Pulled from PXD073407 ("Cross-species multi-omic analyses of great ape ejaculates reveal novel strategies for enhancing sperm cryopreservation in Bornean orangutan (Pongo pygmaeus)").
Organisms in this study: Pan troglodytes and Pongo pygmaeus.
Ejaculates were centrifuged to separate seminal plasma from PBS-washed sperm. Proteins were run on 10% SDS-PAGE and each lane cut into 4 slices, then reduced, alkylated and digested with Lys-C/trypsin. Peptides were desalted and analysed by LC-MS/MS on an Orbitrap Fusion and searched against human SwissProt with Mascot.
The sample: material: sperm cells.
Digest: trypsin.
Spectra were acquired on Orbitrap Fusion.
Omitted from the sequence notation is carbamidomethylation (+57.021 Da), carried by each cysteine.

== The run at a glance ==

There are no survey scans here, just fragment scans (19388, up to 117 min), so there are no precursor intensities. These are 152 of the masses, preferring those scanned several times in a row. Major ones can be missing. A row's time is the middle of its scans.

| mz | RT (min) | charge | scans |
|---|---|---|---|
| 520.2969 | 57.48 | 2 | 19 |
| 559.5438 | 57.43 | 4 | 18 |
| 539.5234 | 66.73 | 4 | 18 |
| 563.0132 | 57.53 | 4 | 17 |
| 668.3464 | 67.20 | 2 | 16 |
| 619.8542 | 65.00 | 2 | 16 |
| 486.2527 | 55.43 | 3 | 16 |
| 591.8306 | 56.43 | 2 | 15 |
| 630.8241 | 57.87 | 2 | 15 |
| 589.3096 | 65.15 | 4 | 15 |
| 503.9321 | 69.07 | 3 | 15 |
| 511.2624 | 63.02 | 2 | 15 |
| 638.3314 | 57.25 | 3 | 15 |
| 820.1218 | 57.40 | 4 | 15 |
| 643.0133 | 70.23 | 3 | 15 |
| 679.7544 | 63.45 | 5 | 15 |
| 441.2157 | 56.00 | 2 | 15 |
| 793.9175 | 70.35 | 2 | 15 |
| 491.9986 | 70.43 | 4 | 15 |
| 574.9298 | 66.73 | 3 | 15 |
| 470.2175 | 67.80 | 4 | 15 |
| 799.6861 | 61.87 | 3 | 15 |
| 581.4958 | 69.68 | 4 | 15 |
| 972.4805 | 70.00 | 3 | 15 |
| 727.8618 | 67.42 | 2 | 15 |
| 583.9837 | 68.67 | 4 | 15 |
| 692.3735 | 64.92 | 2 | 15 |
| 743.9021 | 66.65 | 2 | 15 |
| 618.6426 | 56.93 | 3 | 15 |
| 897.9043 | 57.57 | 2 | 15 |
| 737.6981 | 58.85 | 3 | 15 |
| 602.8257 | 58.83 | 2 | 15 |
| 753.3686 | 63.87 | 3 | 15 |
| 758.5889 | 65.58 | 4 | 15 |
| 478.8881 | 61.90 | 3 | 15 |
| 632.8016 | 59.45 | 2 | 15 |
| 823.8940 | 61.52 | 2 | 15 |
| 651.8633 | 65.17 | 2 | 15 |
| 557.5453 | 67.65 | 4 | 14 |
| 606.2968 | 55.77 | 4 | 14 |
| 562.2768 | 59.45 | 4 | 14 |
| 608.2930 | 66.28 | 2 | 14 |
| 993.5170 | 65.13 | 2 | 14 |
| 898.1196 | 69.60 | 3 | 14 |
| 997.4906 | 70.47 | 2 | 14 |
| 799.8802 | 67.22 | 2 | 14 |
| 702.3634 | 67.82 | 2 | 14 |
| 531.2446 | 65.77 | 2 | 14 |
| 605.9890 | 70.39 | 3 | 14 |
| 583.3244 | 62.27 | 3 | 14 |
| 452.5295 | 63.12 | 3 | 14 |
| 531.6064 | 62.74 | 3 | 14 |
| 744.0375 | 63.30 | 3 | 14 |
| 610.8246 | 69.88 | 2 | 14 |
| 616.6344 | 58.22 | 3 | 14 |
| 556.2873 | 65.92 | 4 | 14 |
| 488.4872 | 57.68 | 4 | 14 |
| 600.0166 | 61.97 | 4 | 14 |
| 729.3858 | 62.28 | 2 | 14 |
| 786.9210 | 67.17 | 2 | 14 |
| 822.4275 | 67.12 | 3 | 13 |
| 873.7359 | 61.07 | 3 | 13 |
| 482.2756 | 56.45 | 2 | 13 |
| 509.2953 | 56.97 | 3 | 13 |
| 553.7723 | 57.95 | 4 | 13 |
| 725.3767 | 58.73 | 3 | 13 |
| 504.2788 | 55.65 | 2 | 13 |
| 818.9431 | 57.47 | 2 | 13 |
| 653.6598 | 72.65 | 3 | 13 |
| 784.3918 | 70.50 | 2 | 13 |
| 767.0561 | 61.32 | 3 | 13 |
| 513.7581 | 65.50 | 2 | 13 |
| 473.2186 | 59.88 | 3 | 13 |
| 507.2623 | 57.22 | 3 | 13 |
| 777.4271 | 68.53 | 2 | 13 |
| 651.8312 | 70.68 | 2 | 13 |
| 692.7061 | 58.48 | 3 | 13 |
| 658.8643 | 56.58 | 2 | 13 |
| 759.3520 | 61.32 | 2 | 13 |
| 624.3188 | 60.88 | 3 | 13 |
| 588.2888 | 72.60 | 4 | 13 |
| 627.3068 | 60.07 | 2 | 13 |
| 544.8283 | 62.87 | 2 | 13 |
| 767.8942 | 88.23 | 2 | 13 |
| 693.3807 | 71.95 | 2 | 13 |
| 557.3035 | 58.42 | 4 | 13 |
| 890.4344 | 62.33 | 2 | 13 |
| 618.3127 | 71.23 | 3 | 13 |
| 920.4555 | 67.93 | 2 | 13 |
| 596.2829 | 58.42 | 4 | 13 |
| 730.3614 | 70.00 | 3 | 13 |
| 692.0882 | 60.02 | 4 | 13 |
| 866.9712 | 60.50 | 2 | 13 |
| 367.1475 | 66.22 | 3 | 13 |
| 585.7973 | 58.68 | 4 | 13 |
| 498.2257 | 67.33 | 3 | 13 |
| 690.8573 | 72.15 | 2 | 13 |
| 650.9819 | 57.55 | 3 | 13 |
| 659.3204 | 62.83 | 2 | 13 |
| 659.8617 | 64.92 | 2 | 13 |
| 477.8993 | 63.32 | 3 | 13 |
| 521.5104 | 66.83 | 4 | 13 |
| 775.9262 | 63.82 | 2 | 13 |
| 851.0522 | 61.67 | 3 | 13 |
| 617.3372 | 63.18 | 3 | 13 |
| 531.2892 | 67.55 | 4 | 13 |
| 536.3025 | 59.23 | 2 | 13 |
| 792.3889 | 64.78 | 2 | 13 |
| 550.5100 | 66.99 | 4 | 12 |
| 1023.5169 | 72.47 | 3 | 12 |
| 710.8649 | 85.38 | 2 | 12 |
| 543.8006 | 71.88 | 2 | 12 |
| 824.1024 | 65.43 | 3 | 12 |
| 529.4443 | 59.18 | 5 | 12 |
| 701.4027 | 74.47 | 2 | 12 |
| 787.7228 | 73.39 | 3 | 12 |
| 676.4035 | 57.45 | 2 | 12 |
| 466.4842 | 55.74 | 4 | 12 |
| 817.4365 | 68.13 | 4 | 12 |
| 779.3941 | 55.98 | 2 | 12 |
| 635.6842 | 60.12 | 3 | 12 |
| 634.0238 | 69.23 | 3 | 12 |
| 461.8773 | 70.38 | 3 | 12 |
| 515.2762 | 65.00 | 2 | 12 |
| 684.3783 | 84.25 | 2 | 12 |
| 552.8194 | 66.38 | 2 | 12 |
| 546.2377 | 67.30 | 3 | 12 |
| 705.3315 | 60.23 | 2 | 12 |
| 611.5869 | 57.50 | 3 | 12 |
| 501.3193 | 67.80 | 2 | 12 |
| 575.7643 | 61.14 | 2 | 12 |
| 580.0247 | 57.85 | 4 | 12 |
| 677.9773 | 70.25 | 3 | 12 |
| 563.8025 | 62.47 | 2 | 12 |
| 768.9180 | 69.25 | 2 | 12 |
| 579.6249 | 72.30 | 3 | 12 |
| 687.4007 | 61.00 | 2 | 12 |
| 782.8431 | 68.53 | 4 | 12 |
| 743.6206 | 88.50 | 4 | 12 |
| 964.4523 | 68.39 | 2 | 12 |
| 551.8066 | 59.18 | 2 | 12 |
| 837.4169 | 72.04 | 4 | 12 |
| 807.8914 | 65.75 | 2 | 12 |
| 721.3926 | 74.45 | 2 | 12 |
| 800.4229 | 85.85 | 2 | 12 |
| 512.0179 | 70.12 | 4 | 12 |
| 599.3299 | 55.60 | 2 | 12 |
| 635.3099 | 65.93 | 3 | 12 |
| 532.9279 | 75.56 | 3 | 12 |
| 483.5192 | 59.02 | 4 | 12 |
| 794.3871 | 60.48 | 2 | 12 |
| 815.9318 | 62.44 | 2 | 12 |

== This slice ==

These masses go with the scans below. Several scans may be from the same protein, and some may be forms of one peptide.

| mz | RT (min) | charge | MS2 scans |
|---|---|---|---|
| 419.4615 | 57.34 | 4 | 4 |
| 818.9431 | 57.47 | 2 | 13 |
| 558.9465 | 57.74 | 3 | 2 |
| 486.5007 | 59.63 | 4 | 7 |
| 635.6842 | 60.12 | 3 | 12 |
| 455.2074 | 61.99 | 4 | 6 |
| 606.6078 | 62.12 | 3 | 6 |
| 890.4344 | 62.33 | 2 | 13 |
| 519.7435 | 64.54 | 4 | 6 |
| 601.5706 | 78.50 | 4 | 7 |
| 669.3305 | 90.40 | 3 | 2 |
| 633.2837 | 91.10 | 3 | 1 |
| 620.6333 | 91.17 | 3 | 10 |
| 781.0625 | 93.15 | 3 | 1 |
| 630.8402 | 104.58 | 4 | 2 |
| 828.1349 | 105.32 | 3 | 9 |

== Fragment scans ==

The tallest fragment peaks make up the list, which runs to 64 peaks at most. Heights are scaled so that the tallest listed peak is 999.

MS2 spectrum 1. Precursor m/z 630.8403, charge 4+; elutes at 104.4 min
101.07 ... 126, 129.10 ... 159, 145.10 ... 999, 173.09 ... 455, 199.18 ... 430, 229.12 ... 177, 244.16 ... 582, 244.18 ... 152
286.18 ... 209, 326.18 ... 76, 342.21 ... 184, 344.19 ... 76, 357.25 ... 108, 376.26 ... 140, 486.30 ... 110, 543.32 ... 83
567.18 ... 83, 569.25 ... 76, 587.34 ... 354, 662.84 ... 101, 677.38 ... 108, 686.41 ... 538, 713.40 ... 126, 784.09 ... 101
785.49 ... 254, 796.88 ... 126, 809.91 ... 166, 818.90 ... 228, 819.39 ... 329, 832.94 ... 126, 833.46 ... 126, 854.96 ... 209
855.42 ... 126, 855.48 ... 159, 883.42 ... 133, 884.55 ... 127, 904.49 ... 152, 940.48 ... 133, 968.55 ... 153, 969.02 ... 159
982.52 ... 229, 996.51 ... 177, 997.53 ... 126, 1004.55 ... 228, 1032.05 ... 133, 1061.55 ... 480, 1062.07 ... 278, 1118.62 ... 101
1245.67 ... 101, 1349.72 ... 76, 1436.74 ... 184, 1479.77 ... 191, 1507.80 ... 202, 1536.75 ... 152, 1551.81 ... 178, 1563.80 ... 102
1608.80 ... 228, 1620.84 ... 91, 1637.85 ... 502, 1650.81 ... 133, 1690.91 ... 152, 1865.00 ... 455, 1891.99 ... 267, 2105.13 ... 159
Candidate: unknown

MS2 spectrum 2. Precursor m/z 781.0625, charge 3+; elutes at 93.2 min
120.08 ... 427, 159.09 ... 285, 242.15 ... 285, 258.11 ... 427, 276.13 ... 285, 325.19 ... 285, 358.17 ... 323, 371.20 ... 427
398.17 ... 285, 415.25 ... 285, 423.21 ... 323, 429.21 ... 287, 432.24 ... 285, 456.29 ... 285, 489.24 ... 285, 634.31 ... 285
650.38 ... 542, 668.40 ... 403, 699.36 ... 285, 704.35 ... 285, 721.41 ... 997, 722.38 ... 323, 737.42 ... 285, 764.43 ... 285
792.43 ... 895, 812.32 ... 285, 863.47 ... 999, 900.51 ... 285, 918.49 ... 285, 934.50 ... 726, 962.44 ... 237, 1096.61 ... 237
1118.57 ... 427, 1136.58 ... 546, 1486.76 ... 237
Candidate: EGALLLASYTWSDAAAAFAGLSR
Chance of being right: 90%
Competing matches: -
Source protein: Amine oxidase (IL4I1, A0A6D2X3D7)
Peak identities: 792.43 is y8; 863.47 is y9; 432.24 is y9++; 934.50 is y10; 1136.58 is y12; 258.11 is b3; 371.20 is b4; 668.40 is b7; 918.49 is b9; 1118.57 is y12-H2O; 650.38 is b7-H2O; 737.42 is b8-H2O; 276.13 is internal-FAG

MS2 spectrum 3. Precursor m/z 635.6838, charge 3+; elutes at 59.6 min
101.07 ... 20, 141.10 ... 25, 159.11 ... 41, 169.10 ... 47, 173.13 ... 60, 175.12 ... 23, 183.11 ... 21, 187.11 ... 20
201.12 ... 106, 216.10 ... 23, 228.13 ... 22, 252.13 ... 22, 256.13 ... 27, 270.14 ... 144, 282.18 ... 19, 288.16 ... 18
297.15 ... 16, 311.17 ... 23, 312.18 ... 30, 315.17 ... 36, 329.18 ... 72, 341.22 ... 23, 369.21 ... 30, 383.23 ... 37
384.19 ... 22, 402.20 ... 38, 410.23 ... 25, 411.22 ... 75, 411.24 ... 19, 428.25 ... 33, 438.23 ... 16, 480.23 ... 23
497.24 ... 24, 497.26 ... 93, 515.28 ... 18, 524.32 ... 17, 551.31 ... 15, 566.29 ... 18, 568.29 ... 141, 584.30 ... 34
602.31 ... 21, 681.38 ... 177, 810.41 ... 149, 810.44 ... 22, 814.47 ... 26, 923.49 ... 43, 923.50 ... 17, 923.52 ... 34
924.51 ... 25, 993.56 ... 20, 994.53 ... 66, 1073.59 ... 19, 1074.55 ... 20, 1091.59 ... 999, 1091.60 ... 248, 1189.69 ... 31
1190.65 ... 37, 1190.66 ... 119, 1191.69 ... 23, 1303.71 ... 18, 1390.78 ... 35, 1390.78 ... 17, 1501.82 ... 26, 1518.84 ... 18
Candidate: ISSVQSIVPALEIANAHR
Chance of being right: 99%
Competing matches: -
Source protein: 60 kDa heat shock protein, mitochondrial (HSPD1, K7D0W0)
Peak identities: 175.12 is y1; 312.18 is y2; 497.26 is y4; 568.29 is y5; 681.38 is y6; 810.41 is y7; 923.50 is y8; 994.53 is y9; 1091.60 is y10; 1190.66 is y11; 1390.78 is y13; 1518.84 is y14; 201.12 is b2; 288.16 is b3; 515.28 is b5; 602.31 is b6; 814.47 is b8; 480.23 is y4-NH3; 1073.59 is y10-H2O; 1074.55 is y10-NH3; 1501.82 is y14-NH3; 183.11 is b2-H2O; 270.14 is b3-H2O; 369.21 is b4-H2O; 584.30 is b6-H2O; 173.13 is a2; 141.10 is internal-PA-CO; 159.11 is internal-SV-CO; 169.10 is internal-PA; 187.11 is internal-SV; 216.10 is internal-QS; 228.13 is internal-VQ; 282.18 is internal-PAL; 315.17 is internal-SVQ; 329.18 is internal-QSI; 411.22 is internal-PALE; 101.07 is Imm-Q

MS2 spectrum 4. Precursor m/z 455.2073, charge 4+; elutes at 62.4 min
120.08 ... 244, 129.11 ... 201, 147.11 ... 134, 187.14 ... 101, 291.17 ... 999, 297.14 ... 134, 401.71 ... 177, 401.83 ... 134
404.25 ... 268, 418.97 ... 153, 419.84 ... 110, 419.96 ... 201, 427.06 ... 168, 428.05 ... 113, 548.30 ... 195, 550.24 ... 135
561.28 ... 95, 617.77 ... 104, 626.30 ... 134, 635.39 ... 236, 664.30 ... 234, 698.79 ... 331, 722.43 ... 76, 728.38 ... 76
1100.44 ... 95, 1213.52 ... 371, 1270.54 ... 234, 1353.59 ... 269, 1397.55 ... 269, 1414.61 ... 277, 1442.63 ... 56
Candidate: GADFLVTEVENGGSLGSK, carrying a calcium ion in place of two protons (+37.947 Da) at an undetermined site
Chance of being right: 40%
Competing matches: -
Source protein: Pyruvate kinase (PKM, A0A2I3TKQ7), if the peptide is right
Peak identities: 147.11 is y1; 291.17 is y3; 404.25 is y4; 548.30 is y6; 1213.52 is b11; 1270.54 is b12; 1414.61 is b14; 1397.55 is b14-NH3; 120.08 is Imm-F

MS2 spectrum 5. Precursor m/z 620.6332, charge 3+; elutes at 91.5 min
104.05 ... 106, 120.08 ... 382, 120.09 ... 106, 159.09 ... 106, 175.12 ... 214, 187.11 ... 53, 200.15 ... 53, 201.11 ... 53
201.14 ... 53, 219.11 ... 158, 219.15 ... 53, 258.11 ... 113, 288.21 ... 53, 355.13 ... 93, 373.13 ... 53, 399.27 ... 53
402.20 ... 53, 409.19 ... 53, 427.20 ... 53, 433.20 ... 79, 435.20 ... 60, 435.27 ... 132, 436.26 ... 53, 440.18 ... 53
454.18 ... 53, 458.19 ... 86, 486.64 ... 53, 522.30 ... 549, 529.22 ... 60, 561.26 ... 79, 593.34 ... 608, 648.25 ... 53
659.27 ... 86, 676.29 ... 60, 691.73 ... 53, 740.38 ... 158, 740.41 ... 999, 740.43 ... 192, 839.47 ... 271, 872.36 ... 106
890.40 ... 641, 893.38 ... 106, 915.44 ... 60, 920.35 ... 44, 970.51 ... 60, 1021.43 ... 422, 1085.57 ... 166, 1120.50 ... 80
Candidate: FGVEQDVDMVFASFIR
Chance of being right: 99%
Competing matches: -
Source protein: Pyruvate kinase (PKM, A0A2I3TKQ7)
Peak identities: 288.21 is y2; 435.27 is y3; 522.30 is y4; 593.34 is y5; 740.41 is y6; 839.47 is y7; 970.51 is y8; 1085.57 is y9; 561.26 is b5; 676.29 is b6; 890.40 is b8; 1021.43 is b9; 1120.50 is b10; 659.27 is b6-NH3; 219.11 is internal-FA; 258.11 is internal-EQ; 458.19 is internal-QDVD; 104.05 is Imm-M; 120.08 is Imm-F

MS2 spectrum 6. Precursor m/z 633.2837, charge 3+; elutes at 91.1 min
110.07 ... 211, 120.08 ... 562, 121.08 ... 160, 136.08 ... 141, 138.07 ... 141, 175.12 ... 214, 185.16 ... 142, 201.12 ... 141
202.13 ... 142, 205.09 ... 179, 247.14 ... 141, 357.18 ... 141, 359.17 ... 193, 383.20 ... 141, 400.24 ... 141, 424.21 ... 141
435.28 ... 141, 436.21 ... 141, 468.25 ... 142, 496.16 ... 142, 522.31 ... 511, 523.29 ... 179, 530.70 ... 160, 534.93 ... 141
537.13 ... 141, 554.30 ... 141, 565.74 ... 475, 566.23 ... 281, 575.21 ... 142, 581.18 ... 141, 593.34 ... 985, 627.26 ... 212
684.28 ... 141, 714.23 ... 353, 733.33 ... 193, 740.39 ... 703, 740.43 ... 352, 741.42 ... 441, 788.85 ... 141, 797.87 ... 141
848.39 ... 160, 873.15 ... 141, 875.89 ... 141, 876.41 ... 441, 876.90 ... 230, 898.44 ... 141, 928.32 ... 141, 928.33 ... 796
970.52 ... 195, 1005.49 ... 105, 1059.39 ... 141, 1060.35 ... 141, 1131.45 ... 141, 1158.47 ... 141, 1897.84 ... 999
Against scan 5, this peptide measures about 37.95 Da heavier. The peaks in common include scan 5's y3, y5 and y8. Moved by the same mass: that scan's b8 to 928.33, b9 to 1059.39, b10 to 1158.47.
Candidate: FGVEQDVDMVFASFIR + a potassium ion in place of a proton (+37.956 Da) (site open)
Chance of being right: 90%
Competing matches: -
Source protein: Pyruvate kinase (PKM, A0A2I3TKQ7)
Peak identities: 435.28 is y3; 593.34 is y5; 970.52 is y8; 733.33 is y12++; 875.89 is y15++; 205.09 is b2; 928.33 is b8; 1059.39 is b9; 1158.47 is b10; 788.85 is y13-H2O++; 120.08 is Imm-F

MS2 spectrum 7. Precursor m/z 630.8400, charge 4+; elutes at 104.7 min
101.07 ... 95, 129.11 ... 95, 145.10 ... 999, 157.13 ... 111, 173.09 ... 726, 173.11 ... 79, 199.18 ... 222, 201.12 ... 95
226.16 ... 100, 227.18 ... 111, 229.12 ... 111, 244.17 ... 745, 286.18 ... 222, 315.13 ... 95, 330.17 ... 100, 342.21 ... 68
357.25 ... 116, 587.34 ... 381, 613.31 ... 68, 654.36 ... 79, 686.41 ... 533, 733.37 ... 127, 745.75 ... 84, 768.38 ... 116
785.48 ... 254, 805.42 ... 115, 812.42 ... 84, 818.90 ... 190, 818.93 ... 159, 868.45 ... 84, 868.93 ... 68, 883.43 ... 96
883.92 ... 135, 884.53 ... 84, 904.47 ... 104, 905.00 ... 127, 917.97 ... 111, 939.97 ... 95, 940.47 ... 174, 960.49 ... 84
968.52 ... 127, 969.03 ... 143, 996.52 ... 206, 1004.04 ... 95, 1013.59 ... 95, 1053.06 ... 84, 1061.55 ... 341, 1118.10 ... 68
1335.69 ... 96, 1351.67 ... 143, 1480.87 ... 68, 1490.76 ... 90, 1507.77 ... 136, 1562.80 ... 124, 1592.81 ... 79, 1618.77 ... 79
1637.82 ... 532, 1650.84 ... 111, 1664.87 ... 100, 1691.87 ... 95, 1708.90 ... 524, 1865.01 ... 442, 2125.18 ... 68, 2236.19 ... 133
Candidate: unassigned

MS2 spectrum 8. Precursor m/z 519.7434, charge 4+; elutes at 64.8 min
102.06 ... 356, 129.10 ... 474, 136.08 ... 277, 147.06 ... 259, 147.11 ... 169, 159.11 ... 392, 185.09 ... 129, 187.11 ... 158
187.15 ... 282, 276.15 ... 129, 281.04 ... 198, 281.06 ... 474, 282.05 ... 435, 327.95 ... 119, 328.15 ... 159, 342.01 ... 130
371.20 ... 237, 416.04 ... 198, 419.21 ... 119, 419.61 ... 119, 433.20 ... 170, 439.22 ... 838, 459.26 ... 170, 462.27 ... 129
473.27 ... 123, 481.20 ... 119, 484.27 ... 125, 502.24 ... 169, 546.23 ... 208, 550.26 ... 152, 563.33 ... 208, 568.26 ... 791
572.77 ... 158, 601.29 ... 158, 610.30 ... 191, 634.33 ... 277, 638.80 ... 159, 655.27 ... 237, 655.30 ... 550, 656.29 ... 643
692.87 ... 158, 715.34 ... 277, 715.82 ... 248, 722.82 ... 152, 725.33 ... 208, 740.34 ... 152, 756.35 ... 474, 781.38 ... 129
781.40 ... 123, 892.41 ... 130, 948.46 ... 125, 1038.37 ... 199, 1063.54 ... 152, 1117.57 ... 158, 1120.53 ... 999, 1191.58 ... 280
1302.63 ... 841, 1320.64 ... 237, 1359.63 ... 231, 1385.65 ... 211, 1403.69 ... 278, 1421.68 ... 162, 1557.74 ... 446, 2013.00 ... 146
Candidate: IQEIIEQLDVTTSEYEK with a calcium ion in place of two protons (+37.947 Da); the site is not settled
Chance of being right: 90%
Competing matches: -
Source protein: 60 kDa heat shock protein, mitochondrial (HSPD1, K7D0W0)
Peak identities: 147.11 is y1; 276.15 is y2; 439.22 is y3; 568.26 is y4; 655.30 is y5; 328.15 is y5++; 756.35 is y6; 371.20 is b3; 892.41 is b7; 1120.53 is b9; 1320.64 is b11; 1421.68 is b12; 129.10 is y1-H2O; 550.26 is y4-H2O; 1302.63 is b11-H2O; 1403.69 is b12-H2O; 136.08 is Imm-Y

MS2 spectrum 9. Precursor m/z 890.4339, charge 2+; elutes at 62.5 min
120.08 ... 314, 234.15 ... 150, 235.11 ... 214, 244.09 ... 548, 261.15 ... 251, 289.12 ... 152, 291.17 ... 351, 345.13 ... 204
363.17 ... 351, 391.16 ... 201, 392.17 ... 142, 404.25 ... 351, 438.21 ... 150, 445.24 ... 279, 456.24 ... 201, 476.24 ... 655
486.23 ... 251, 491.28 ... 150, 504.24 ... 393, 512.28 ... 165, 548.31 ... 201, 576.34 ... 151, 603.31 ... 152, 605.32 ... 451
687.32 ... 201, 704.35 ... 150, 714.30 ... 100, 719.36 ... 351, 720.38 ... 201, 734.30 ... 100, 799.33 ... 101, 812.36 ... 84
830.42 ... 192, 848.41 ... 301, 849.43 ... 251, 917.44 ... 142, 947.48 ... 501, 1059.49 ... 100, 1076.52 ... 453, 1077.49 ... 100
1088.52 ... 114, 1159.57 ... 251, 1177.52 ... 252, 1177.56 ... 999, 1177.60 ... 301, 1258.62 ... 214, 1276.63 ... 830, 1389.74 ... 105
Candidate: GADFLVTEVENGGSLGSK
Chance of being right: 99%
Competing matches: -
Source protein: Pyruvate kinase (PKM, A0A2I3TKQ7)
Peak identities: 234.15 is y2; 291.17 is y3; 404.25 is y4; 491.28 is y5; 548.31 is y6; 605.32 is y7; 719.36 is y8; 848.41 is y9; 947.48 is y10; 1076.52 is y11; 1177.56 is y12; 1276.63 is y13; 1389.74 is y14; 244.09 is b3; 391.16 is b4; 504.24 is b5; 603.31 is b6; 704.35 is b7; 1059.49 is y11-NH3; 1159.57 is y12-H2O; 1258.62 is y13-H2O; 486.23 is b5-H2O; 476.24 is a5; 120.08 is Imm-F

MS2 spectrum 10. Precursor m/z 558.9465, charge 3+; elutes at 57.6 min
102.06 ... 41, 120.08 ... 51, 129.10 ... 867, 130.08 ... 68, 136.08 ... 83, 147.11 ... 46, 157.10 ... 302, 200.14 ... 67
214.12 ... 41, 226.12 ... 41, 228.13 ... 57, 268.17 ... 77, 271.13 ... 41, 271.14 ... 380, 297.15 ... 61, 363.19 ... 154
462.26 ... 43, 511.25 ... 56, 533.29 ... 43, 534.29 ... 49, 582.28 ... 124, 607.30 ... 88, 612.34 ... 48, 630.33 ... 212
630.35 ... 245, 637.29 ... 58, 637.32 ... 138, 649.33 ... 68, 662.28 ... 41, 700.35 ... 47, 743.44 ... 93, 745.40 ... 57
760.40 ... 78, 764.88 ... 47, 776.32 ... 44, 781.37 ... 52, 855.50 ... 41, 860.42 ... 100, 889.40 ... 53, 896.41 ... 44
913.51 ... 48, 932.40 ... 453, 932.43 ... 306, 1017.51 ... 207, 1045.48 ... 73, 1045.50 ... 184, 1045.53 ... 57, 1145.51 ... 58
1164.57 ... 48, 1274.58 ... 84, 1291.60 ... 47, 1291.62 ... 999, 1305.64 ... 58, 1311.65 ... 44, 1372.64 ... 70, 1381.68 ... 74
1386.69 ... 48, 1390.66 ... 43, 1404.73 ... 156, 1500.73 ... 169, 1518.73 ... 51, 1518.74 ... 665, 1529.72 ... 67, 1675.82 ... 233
Candidate: GVNLPGAAVDLPAVSEK with a calcium ion in place of two protons (+37.947 Da); the site is not settled
Chance of being right: 90%
Competing matches: -
Source protein: Pyruvate kinase (PKM, A0A2I3TKQ7)
Peak identities: 363.19 is y3; 462.26 is y4; 533.29 is y5; 630.35 is y6; 743.44 is y7; 896.41 is y8; 1291.62 is y13; 1404.73 is y14; 1518.74 is y15; 157.10 is b2; 271.14 is b3; 932.40 is b10; 1045.50 is b11; 612.34 is y6-H2O; 1274.58 is y13-NH3; 637.32 is y13-H2O++; 1386.69 is y14-H2O; 1500.73 is y15-H2O; 1381.68 is b15-H2O; 129.10 is a2; 1017.51 is a11; 214.12 is internal-VN; 226.12 is internal-PGA; 228.13 is internal-NL; 268.17 is internal-LPG; 297.15 is internal-PGAA; 102.06 is Imm-E

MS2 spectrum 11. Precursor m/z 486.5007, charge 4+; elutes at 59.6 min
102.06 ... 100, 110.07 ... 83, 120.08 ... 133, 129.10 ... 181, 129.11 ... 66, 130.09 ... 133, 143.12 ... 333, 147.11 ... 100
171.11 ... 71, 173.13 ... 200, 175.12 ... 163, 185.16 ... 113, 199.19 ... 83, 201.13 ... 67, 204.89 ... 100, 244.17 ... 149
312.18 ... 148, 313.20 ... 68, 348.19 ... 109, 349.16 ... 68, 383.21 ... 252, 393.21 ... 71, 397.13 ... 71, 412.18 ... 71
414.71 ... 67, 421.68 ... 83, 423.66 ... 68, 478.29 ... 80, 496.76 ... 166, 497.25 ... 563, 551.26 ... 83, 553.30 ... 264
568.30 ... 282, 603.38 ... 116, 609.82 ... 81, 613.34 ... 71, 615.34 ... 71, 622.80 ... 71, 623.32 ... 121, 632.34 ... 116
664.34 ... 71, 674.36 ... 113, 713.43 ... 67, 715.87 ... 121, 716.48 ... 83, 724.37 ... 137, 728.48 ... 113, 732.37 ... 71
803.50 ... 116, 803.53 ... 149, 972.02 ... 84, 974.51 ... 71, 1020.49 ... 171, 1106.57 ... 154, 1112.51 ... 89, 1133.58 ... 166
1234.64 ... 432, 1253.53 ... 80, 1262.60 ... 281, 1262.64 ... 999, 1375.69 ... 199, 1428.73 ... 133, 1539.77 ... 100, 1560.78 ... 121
Candidate: unknown

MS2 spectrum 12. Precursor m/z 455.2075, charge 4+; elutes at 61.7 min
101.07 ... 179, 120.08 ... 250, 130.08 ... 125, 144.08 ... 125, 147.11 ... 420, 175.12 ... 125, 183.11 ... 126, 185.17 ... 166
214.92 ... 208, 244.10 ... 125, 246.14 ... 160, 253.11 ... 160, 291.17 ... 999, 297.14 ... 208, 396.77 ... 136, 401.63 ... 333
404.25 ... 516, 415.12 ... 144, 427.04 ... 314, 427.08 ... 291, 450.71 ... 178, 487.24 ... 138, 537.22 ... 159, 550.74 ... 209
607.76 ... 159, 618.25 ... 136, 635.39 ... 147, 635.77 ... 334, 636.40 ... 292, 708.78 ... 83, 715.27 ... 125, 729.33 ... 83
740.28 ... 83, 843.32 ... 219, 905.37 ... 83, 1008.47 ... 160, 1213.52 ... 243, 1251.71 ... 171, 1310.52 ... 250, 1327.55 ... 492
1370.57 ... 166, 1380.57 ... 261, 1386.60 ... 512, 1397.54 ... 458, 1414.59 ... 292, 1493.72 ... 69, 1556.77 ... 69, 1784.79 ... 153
Candidate: GADFLVTEVENGGSLGSK with a calcium ion in place of two protons (+37.947 Da) (unlocalised)
Chance of being right: 40%
Competing matches: -
Source protein: Pyruvate kinase (PKM, A0A2I3TKQ7), if the peptide is right
Peak identities: 147.11 is y1; 291.17 is y3; 404.25 is y4; 246.14 is y5++; 244.10 is b3; 1213.52 is b11; 1327.55 is b13; 1414.59 is b14; 1310.52 is b13-NH3; 1397.54 is b14-NH3; 450.71 is precursor-H2O++++; 120.08 is Imm-F

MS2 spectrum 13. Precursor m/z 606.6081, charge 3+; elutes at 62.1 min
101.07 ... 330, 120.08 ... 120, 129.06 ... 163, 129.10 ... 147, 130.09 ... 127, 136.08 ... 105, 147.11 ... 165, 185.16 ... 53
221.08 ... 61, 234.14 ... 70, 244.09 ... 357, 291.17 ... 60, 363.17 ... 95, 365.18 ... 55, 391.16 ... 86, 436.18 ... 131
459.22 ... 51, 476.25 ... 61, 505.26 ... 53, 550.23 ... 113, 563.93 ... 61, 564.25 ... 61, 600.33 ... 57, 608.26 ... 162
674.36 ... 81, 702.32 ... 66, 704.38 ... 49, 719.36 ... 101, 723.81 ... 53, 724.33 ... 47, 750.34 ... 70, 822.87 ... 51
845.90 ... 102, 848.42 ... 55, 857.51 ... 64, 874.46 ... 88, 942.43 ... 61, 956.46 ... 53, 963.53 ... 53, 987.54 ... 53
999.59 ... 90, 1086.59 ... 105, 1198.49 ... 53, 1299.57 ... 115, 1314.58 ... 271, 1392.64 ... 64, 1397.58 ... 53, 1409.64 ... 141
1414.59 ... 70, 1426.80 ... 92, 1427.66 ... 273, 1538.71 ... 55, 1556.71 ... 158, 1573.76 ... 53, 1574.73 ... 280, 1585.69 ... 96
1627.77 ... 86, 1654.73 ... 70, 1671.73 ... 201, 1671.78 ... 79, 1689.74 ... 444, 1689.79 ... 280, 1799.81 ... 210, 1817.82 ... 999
Against scan 9, the neutral mass is about 37.95 Da heavier. The peaks in common include scan 9's b3, b4, y2, y3, y8 and y9. Moved by the same mass: that scan's y13 to 1314.58.
Candidate: GADFLVTEVENGGSLGSK and a calcium ion in place of two protons (+37.947 Da), position not fixed by the fragments
Chance of being right: 90%
Competing matches: -
Source protein: Pyruvate kinase (PKM, A0A2I3TKQ7)
Peak identities: 147.11 is y1; 234.14 is y2; 291.17 is y3; 719.36 is y8; 848.42 is y9; 608.26 is y12++; 1314.58 is y13; 1427.66 is y14; 1574.73 is y15; 1689.79 is y16; 129.06 is b2; 244.09 is b3; 391.16 is b4; 1414.59 is b14; 1671.73 is b17; 129.10 is y1-H2O; 130.09 is y1-NH3; 1198.49 is y12-NH3; 1409.64 is y14-H2O; 1556.71 is y15-H2O; 1671.78 is y16-H2O; 1397.58 is b14-NH3; 101.07 is a2; 363.17 is a4; 1817.82 is precursor; 120.08 is Imm-F

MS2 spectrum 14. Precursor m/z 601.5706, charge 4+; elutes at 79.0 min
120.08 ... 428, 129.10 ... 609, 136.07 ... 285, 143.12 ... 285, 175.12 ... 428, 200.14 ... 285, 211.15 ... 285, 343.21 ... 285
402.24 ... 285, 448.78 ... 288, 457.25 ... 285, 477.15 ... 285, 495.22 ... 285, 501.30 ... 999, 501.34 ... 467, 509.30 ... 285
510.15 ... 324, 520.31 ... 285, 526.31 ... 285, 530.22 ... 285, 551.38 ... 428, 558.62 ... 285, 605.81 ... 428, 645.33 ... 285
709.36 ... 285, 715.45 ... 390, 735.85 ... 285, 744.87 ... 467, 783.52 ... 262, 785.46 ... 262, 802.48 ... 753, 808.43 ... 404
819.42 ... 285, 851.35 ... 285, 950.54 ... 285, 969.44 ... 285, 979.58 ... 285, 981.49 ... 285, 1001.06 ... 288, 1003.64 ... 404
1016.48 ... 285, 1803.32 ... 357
Candidate: KPLVIIAEDVDGEALSTLVLNR + a potassium ion in place of a proton (+37.956 Da) (site open)
Chance of being right: 35%
Competing matches: KPLVILAEDVDGEALSTLVLNR with a potassium ion in place of a proton (+37.956 Da); the site is not settled 5%
Mass alone cannot separate the I and L versions.
Source protein: 60 kDa heat shock protein, mitochondrial (HSPD1, K7D0W0), if the peptide is right
Peak identities under the best match: 175.12 is y1; 402.24 is y3; 715.45 is y6; 802.48 is y7; 605.81 is y11++; 551.38 is b5; 979.58 is b9; 709.36 is b13++; 744.87 is b14++; 785.46 is y7-NH3

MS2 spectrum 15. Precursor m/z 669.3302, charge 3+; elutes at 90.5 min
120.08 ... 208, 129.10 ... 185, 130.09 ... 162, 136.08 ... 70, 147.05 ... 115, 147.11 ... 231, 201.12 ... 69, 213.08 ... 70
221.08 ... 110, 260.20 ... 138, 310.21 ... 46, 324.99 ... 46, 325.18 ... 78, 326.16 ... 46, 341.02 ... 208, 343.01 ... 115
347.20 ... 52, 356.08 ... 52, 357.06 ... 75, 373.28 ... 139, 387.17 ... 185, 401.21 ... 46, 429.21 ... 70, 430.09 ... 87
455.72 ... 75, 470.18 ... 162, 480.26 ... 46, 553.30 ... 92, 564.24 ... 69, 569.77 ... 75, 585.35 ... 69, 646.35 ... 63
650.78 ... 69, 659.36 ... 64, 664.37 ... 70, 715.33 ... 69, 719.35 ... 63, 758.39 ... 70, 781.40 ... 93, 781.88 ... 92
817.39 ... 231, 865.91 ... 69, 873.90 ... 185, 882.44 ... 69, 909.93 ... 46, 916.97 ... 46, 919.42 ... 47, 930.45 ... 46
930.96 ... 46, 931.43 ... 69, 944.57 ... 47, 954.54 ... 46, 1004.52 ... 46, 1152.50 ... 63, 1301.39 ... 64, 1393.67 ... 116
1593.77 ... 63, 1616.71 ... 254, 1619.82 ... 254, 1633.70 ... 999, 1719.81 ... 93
Candidate: none found

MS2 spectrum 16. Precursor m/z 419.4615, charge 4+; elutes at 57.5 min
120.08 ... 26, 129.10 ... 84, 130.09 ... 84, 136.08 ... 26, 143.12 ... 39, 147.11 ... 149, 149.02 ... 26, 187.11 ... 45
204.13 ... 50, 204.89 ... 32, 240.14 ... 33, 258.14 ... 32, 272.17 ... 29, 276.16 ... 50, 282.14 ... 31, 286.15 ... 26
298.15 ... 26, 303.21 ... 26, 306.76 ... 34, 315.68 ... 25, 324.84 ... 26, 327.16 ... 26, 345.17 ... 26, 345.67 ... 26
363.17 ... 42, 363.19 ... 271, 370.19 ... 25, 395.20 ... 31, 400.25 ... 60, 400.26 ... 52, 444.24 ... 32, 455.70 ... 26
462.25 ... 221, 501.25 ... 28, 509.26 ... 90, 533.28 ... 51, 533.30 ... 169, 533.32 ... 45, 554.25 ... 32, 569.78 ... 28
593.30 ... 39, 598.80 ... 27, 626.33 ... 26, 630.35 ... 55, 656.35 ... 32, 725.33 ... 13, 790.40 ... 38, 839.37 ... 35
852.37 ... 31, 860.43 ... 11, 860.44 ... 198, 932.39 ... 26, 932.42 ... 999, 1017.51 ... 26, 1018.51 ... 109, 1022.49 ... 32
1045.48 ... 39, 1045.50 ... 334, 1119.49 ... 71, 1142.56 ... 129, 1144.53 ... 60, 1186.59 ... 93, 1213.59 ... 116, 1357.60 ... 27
Candidate: GVNLPGAAVDLPAVSEK plus a calcium ion in place of two protons (+37.947 Da), site not determined
Chance of being right: 40%
Competing matches: -
Source protein: Pyruvate kinase (PKM, A0A2I3TKQ7), if the peptide is right
Peak identities: 147.11 is y1; 276.16 is y2; 363.19 is y3; 462.25 is y4; 533.30 is y5; 630.35 is y6; 315.68 is y6++; 932.42 is b10; 1045.50 is b11; 1142.56 is b12; 1213.59 is b13; 130.09 is y1-NH3; 258.14 is y2-H2O; 345.17 is y3-H2O; 444.24 is y4-H2O; 129.10 is a2; 1017.51 is a11; 187.11 is internal-VS

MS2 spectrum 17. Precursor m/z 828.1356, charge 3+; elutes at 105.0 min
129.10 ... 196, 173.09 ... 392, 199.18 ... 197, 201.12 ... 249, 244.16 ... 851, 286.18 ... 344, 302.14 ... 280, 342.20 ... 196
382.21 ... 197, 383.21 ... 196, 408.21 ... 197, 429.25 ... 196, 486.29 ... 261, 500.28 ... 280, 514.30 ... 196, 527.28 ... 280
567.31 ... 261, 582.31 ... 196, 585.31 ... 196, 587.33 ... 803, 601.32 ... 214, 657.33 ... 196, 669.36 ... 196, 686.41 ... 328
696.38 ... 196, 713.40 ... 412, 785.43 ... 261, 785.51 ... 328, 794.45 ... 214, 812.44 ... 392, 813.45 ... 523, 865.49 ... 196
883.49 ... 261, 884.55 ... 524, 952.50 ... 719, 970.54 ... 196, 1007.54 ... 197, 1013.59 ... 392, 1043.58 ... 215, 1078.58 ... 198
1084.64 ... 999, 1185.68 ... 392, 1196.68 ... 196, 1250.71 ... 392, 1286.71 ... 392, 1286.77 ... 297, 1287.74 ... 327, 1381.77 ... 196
Candidate: TALLDAAGVASLLTTAEVVVTEIPK
Chance of being right: 99%
Competing matches: -
Source protein: 60 kDa heat shock protein, mitochondrial (HSPD1, K7D0W0)
Peak identities: 244.16 is y2; 486.29 is y4; 587.33 is y5; 686.41 is y6; 884.55 is y8; 1013.59 is y9; 1084.64 is y10; 1185.68 is y11; 1286.71 is y12; 173.09 is b2; 286.18 is b3; 812.44 is b9; 883.49 is b10; 1196.68 is b13; 1381.77 is y13-H2O; 567.31 is b6-H2O; 794.45 is b9-H2O; 865.49 is b10-H2O; 952.50 is b11-H2O; 201.12 is internal-SL; 302.14 is internal-TAE

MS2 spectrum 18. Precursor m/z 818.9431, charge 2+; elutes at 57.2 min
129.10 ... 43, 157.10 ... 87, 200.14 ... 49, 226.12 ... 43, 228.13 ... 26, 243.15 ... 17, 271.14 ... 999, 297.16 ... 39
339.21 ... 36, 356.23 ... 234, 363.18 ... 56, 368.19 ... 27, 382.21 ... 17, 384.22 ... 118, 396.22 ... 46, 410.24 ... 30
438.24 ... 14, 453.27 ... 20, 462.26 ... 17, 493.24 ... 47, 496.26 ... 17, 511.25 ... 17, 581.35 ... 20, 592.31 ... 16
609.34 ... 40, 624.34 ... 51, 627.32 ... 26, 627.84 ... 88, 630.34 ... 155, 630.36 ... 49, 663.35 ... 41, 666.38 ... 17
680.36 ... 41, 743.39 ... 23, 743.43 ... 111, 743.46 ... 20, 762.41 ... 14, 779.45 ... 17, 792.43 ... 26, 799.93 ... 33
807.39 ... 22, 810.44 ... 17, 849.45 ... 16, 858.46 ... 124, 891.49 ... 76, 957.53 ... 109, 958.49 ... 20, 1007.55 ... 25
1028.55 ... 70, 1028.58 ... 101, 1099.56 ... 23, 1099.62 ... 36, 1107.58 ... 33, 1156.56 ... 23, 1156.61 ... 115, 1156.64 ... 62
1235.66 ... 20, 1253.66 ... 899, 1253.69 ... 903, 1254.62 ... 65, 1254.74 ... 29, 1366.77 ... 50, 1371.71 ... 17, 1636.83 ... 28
Compared with scan 10, the neutral mass is about 37.95 Da lighter. The peaks in common include scan 10's b2, b3, y4, y6 and y7. Moved by the same mass: that scan's b11 to 1007.55, y8 to 858.46, y13 to 1253.66, y14 to 1366.77.
Candidate: GVNLPGAAVDLPAVSEK
Chance of being right: 99%
Competing matches: -
Source protein: Pyruvate kinase (PKM, A0A2I3TKQ7)
Peak identities: 462.26 is y4; 630.34 is y6; 743.43 is y7; 858.46 is y8; 957.53 is y9; 1028.58 is y10; 1099.62 is y11; 1156.61 is y12; 1253.66 is y13; 1366.77 is y14; 157.10 is b2; 271.14 is b3; 384.22 is b4; 609.34 is b7; 680.36 is b8; 779.45 is b9; 1007.55 is b11; 1235.66 is y13-H2O; 592.31 is b7-NH3; 663.35 is b8-NH3; 762.41 is b9-NH3; 129.10 is a2; 243.15 is a3; 356.23 is a4; 810.44 is precursor-NH3++; 200.14 is internal-NL-CO; 226.12 is internal-PGA; 228.13 is internal-NL; 297.16 is internal-PGAA; 396.22 is internal-PGAAV

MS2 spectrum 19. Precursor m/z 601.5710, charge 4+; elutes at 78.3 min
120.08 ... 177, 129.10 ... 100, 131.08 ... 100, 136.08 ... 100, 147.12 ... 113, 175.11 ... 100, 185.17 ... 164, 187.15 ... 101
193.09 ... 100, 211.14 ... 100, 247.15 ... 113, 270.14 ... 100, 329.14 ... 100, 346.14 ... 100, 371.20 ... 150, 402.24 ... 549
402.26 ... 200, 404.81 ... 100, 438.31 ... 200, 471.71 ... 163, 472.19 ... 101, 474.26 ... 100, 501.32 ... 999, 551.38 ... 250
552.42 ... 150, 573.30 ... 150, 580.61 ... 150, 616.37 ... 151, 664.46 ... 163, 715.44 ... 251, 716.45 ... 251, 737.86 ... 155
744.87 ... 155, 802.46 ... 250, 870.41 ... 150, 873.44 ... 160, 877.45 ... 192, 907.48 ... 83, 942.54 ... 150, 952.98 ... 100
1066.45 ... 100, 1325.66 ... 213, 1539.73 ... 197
Candidate: KPLVIIAEDVDGEALSTLVLNR with a calcium ion in place of two protons (+37.947 Da); the site is not settled
Chance of being right: 35%
Competing matches: KPLVILAEDVDGEALSTLVLNR plus a calcium ion in place of two protons (+37.947 Da), site not determined 5%
Mass alone cannot separate the I and L versions.
Source protein: 60 kDa heat shock protein, mitochondrial (HSPD1, K7D0W0), if the peptide is right
Peak identities under the best match: 402.24 is y3; 501.32 is y4; 715.44 is y6; 1325.66 is y12; 1539.73 is y14; 870.41 is y16++; 438.31 is b4; 664.46 is b6; 744.87 is b14++; 211.14 is b4-NH3++

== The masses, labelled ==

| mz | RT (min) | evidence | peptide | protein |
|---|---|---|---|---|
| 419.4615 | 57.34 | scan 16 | GVNLPGAAVDLPAVSEK with a calcium ion in place of two protons (+37.947 Da) (unlocalised) (only a guess) | PKM, if the peptide is right |
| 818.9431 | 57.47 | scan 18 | GVNLPGAAVDLPAVSEK | PKM |
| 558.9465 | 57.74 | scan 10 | GVNLPGAAVDLPAVSEK with a calcium ion in place of two protons (+37.947 Da) (unlocalised) | PKM |
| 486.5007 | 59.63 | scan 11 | no label | - |
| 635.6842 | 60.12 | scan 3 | ISSVQSIVPALEIANAHR | HSPD1 |
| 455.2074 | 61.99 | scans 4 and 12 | GADFLVTEVENGGSLGSK, carrying a calcium ion in place of two protons (+37.947 Da) at an undetermined site (only a guess) | PKM, if the peptide is right |
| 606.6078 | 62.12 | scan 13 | GADFLVTEVENGGSLGSK plus a calcium ion in place of two protons (+37.947 Da), site not determined | PKM |
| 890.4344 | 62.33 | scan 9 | GADFLVTEVENGGSLGSK | PKM |
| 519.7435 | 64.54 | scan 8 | IQEIIEQLDVTTSEYEK and a calcium ion in place of two protons (+37.947 Da), position not fixed by the fragments | HSPD1 |
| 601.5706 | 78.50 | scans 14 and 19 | KPLVIIAEDVDGEALSTLVLNR and a calcium ion in place of two protons (+37.947 Da), position not fixed by the fragments (only a guess) | HSPD1, if the peptide is right |
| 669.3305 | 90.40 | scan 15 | no label | - |
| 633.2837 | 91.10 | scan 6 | FGVEQDVDMVFASFIR + a potassium ion in place of a proton (+37.956 Da) (site open) | PKM |
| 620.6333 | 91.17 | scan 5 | FGVEQDVDMVFASFIR | PKM |
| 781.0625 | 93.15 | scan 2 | EGALLLASYTWSDAAAAFAGLSR | IL4I1 |
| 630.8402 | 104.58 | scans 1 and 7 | no label | - |
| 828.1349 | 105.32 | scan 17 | TALLDAAGVASLLTTAEVVVTEIPK | HSPD1 |

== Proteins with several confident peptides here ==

- Scans 3, 8 and 17: 3 peptides of 60 kDa heat shock protein, mitochondrial (HSPD1, K7D0W0). These scans cover residues 285-302, 405-421 and 561-585 of its 607 residues. Scans 14 and 19 may belong here too.
- Scans 5, 6, 9, 10, 13 and 18: 3 peptides of Pyruvate kinase (PKM, A0A2I3TKQ7). These scans cover residues 214-231, 233-249 and 256-271 of its 556 residues. Scans 4, 12 and 16 may belong here too.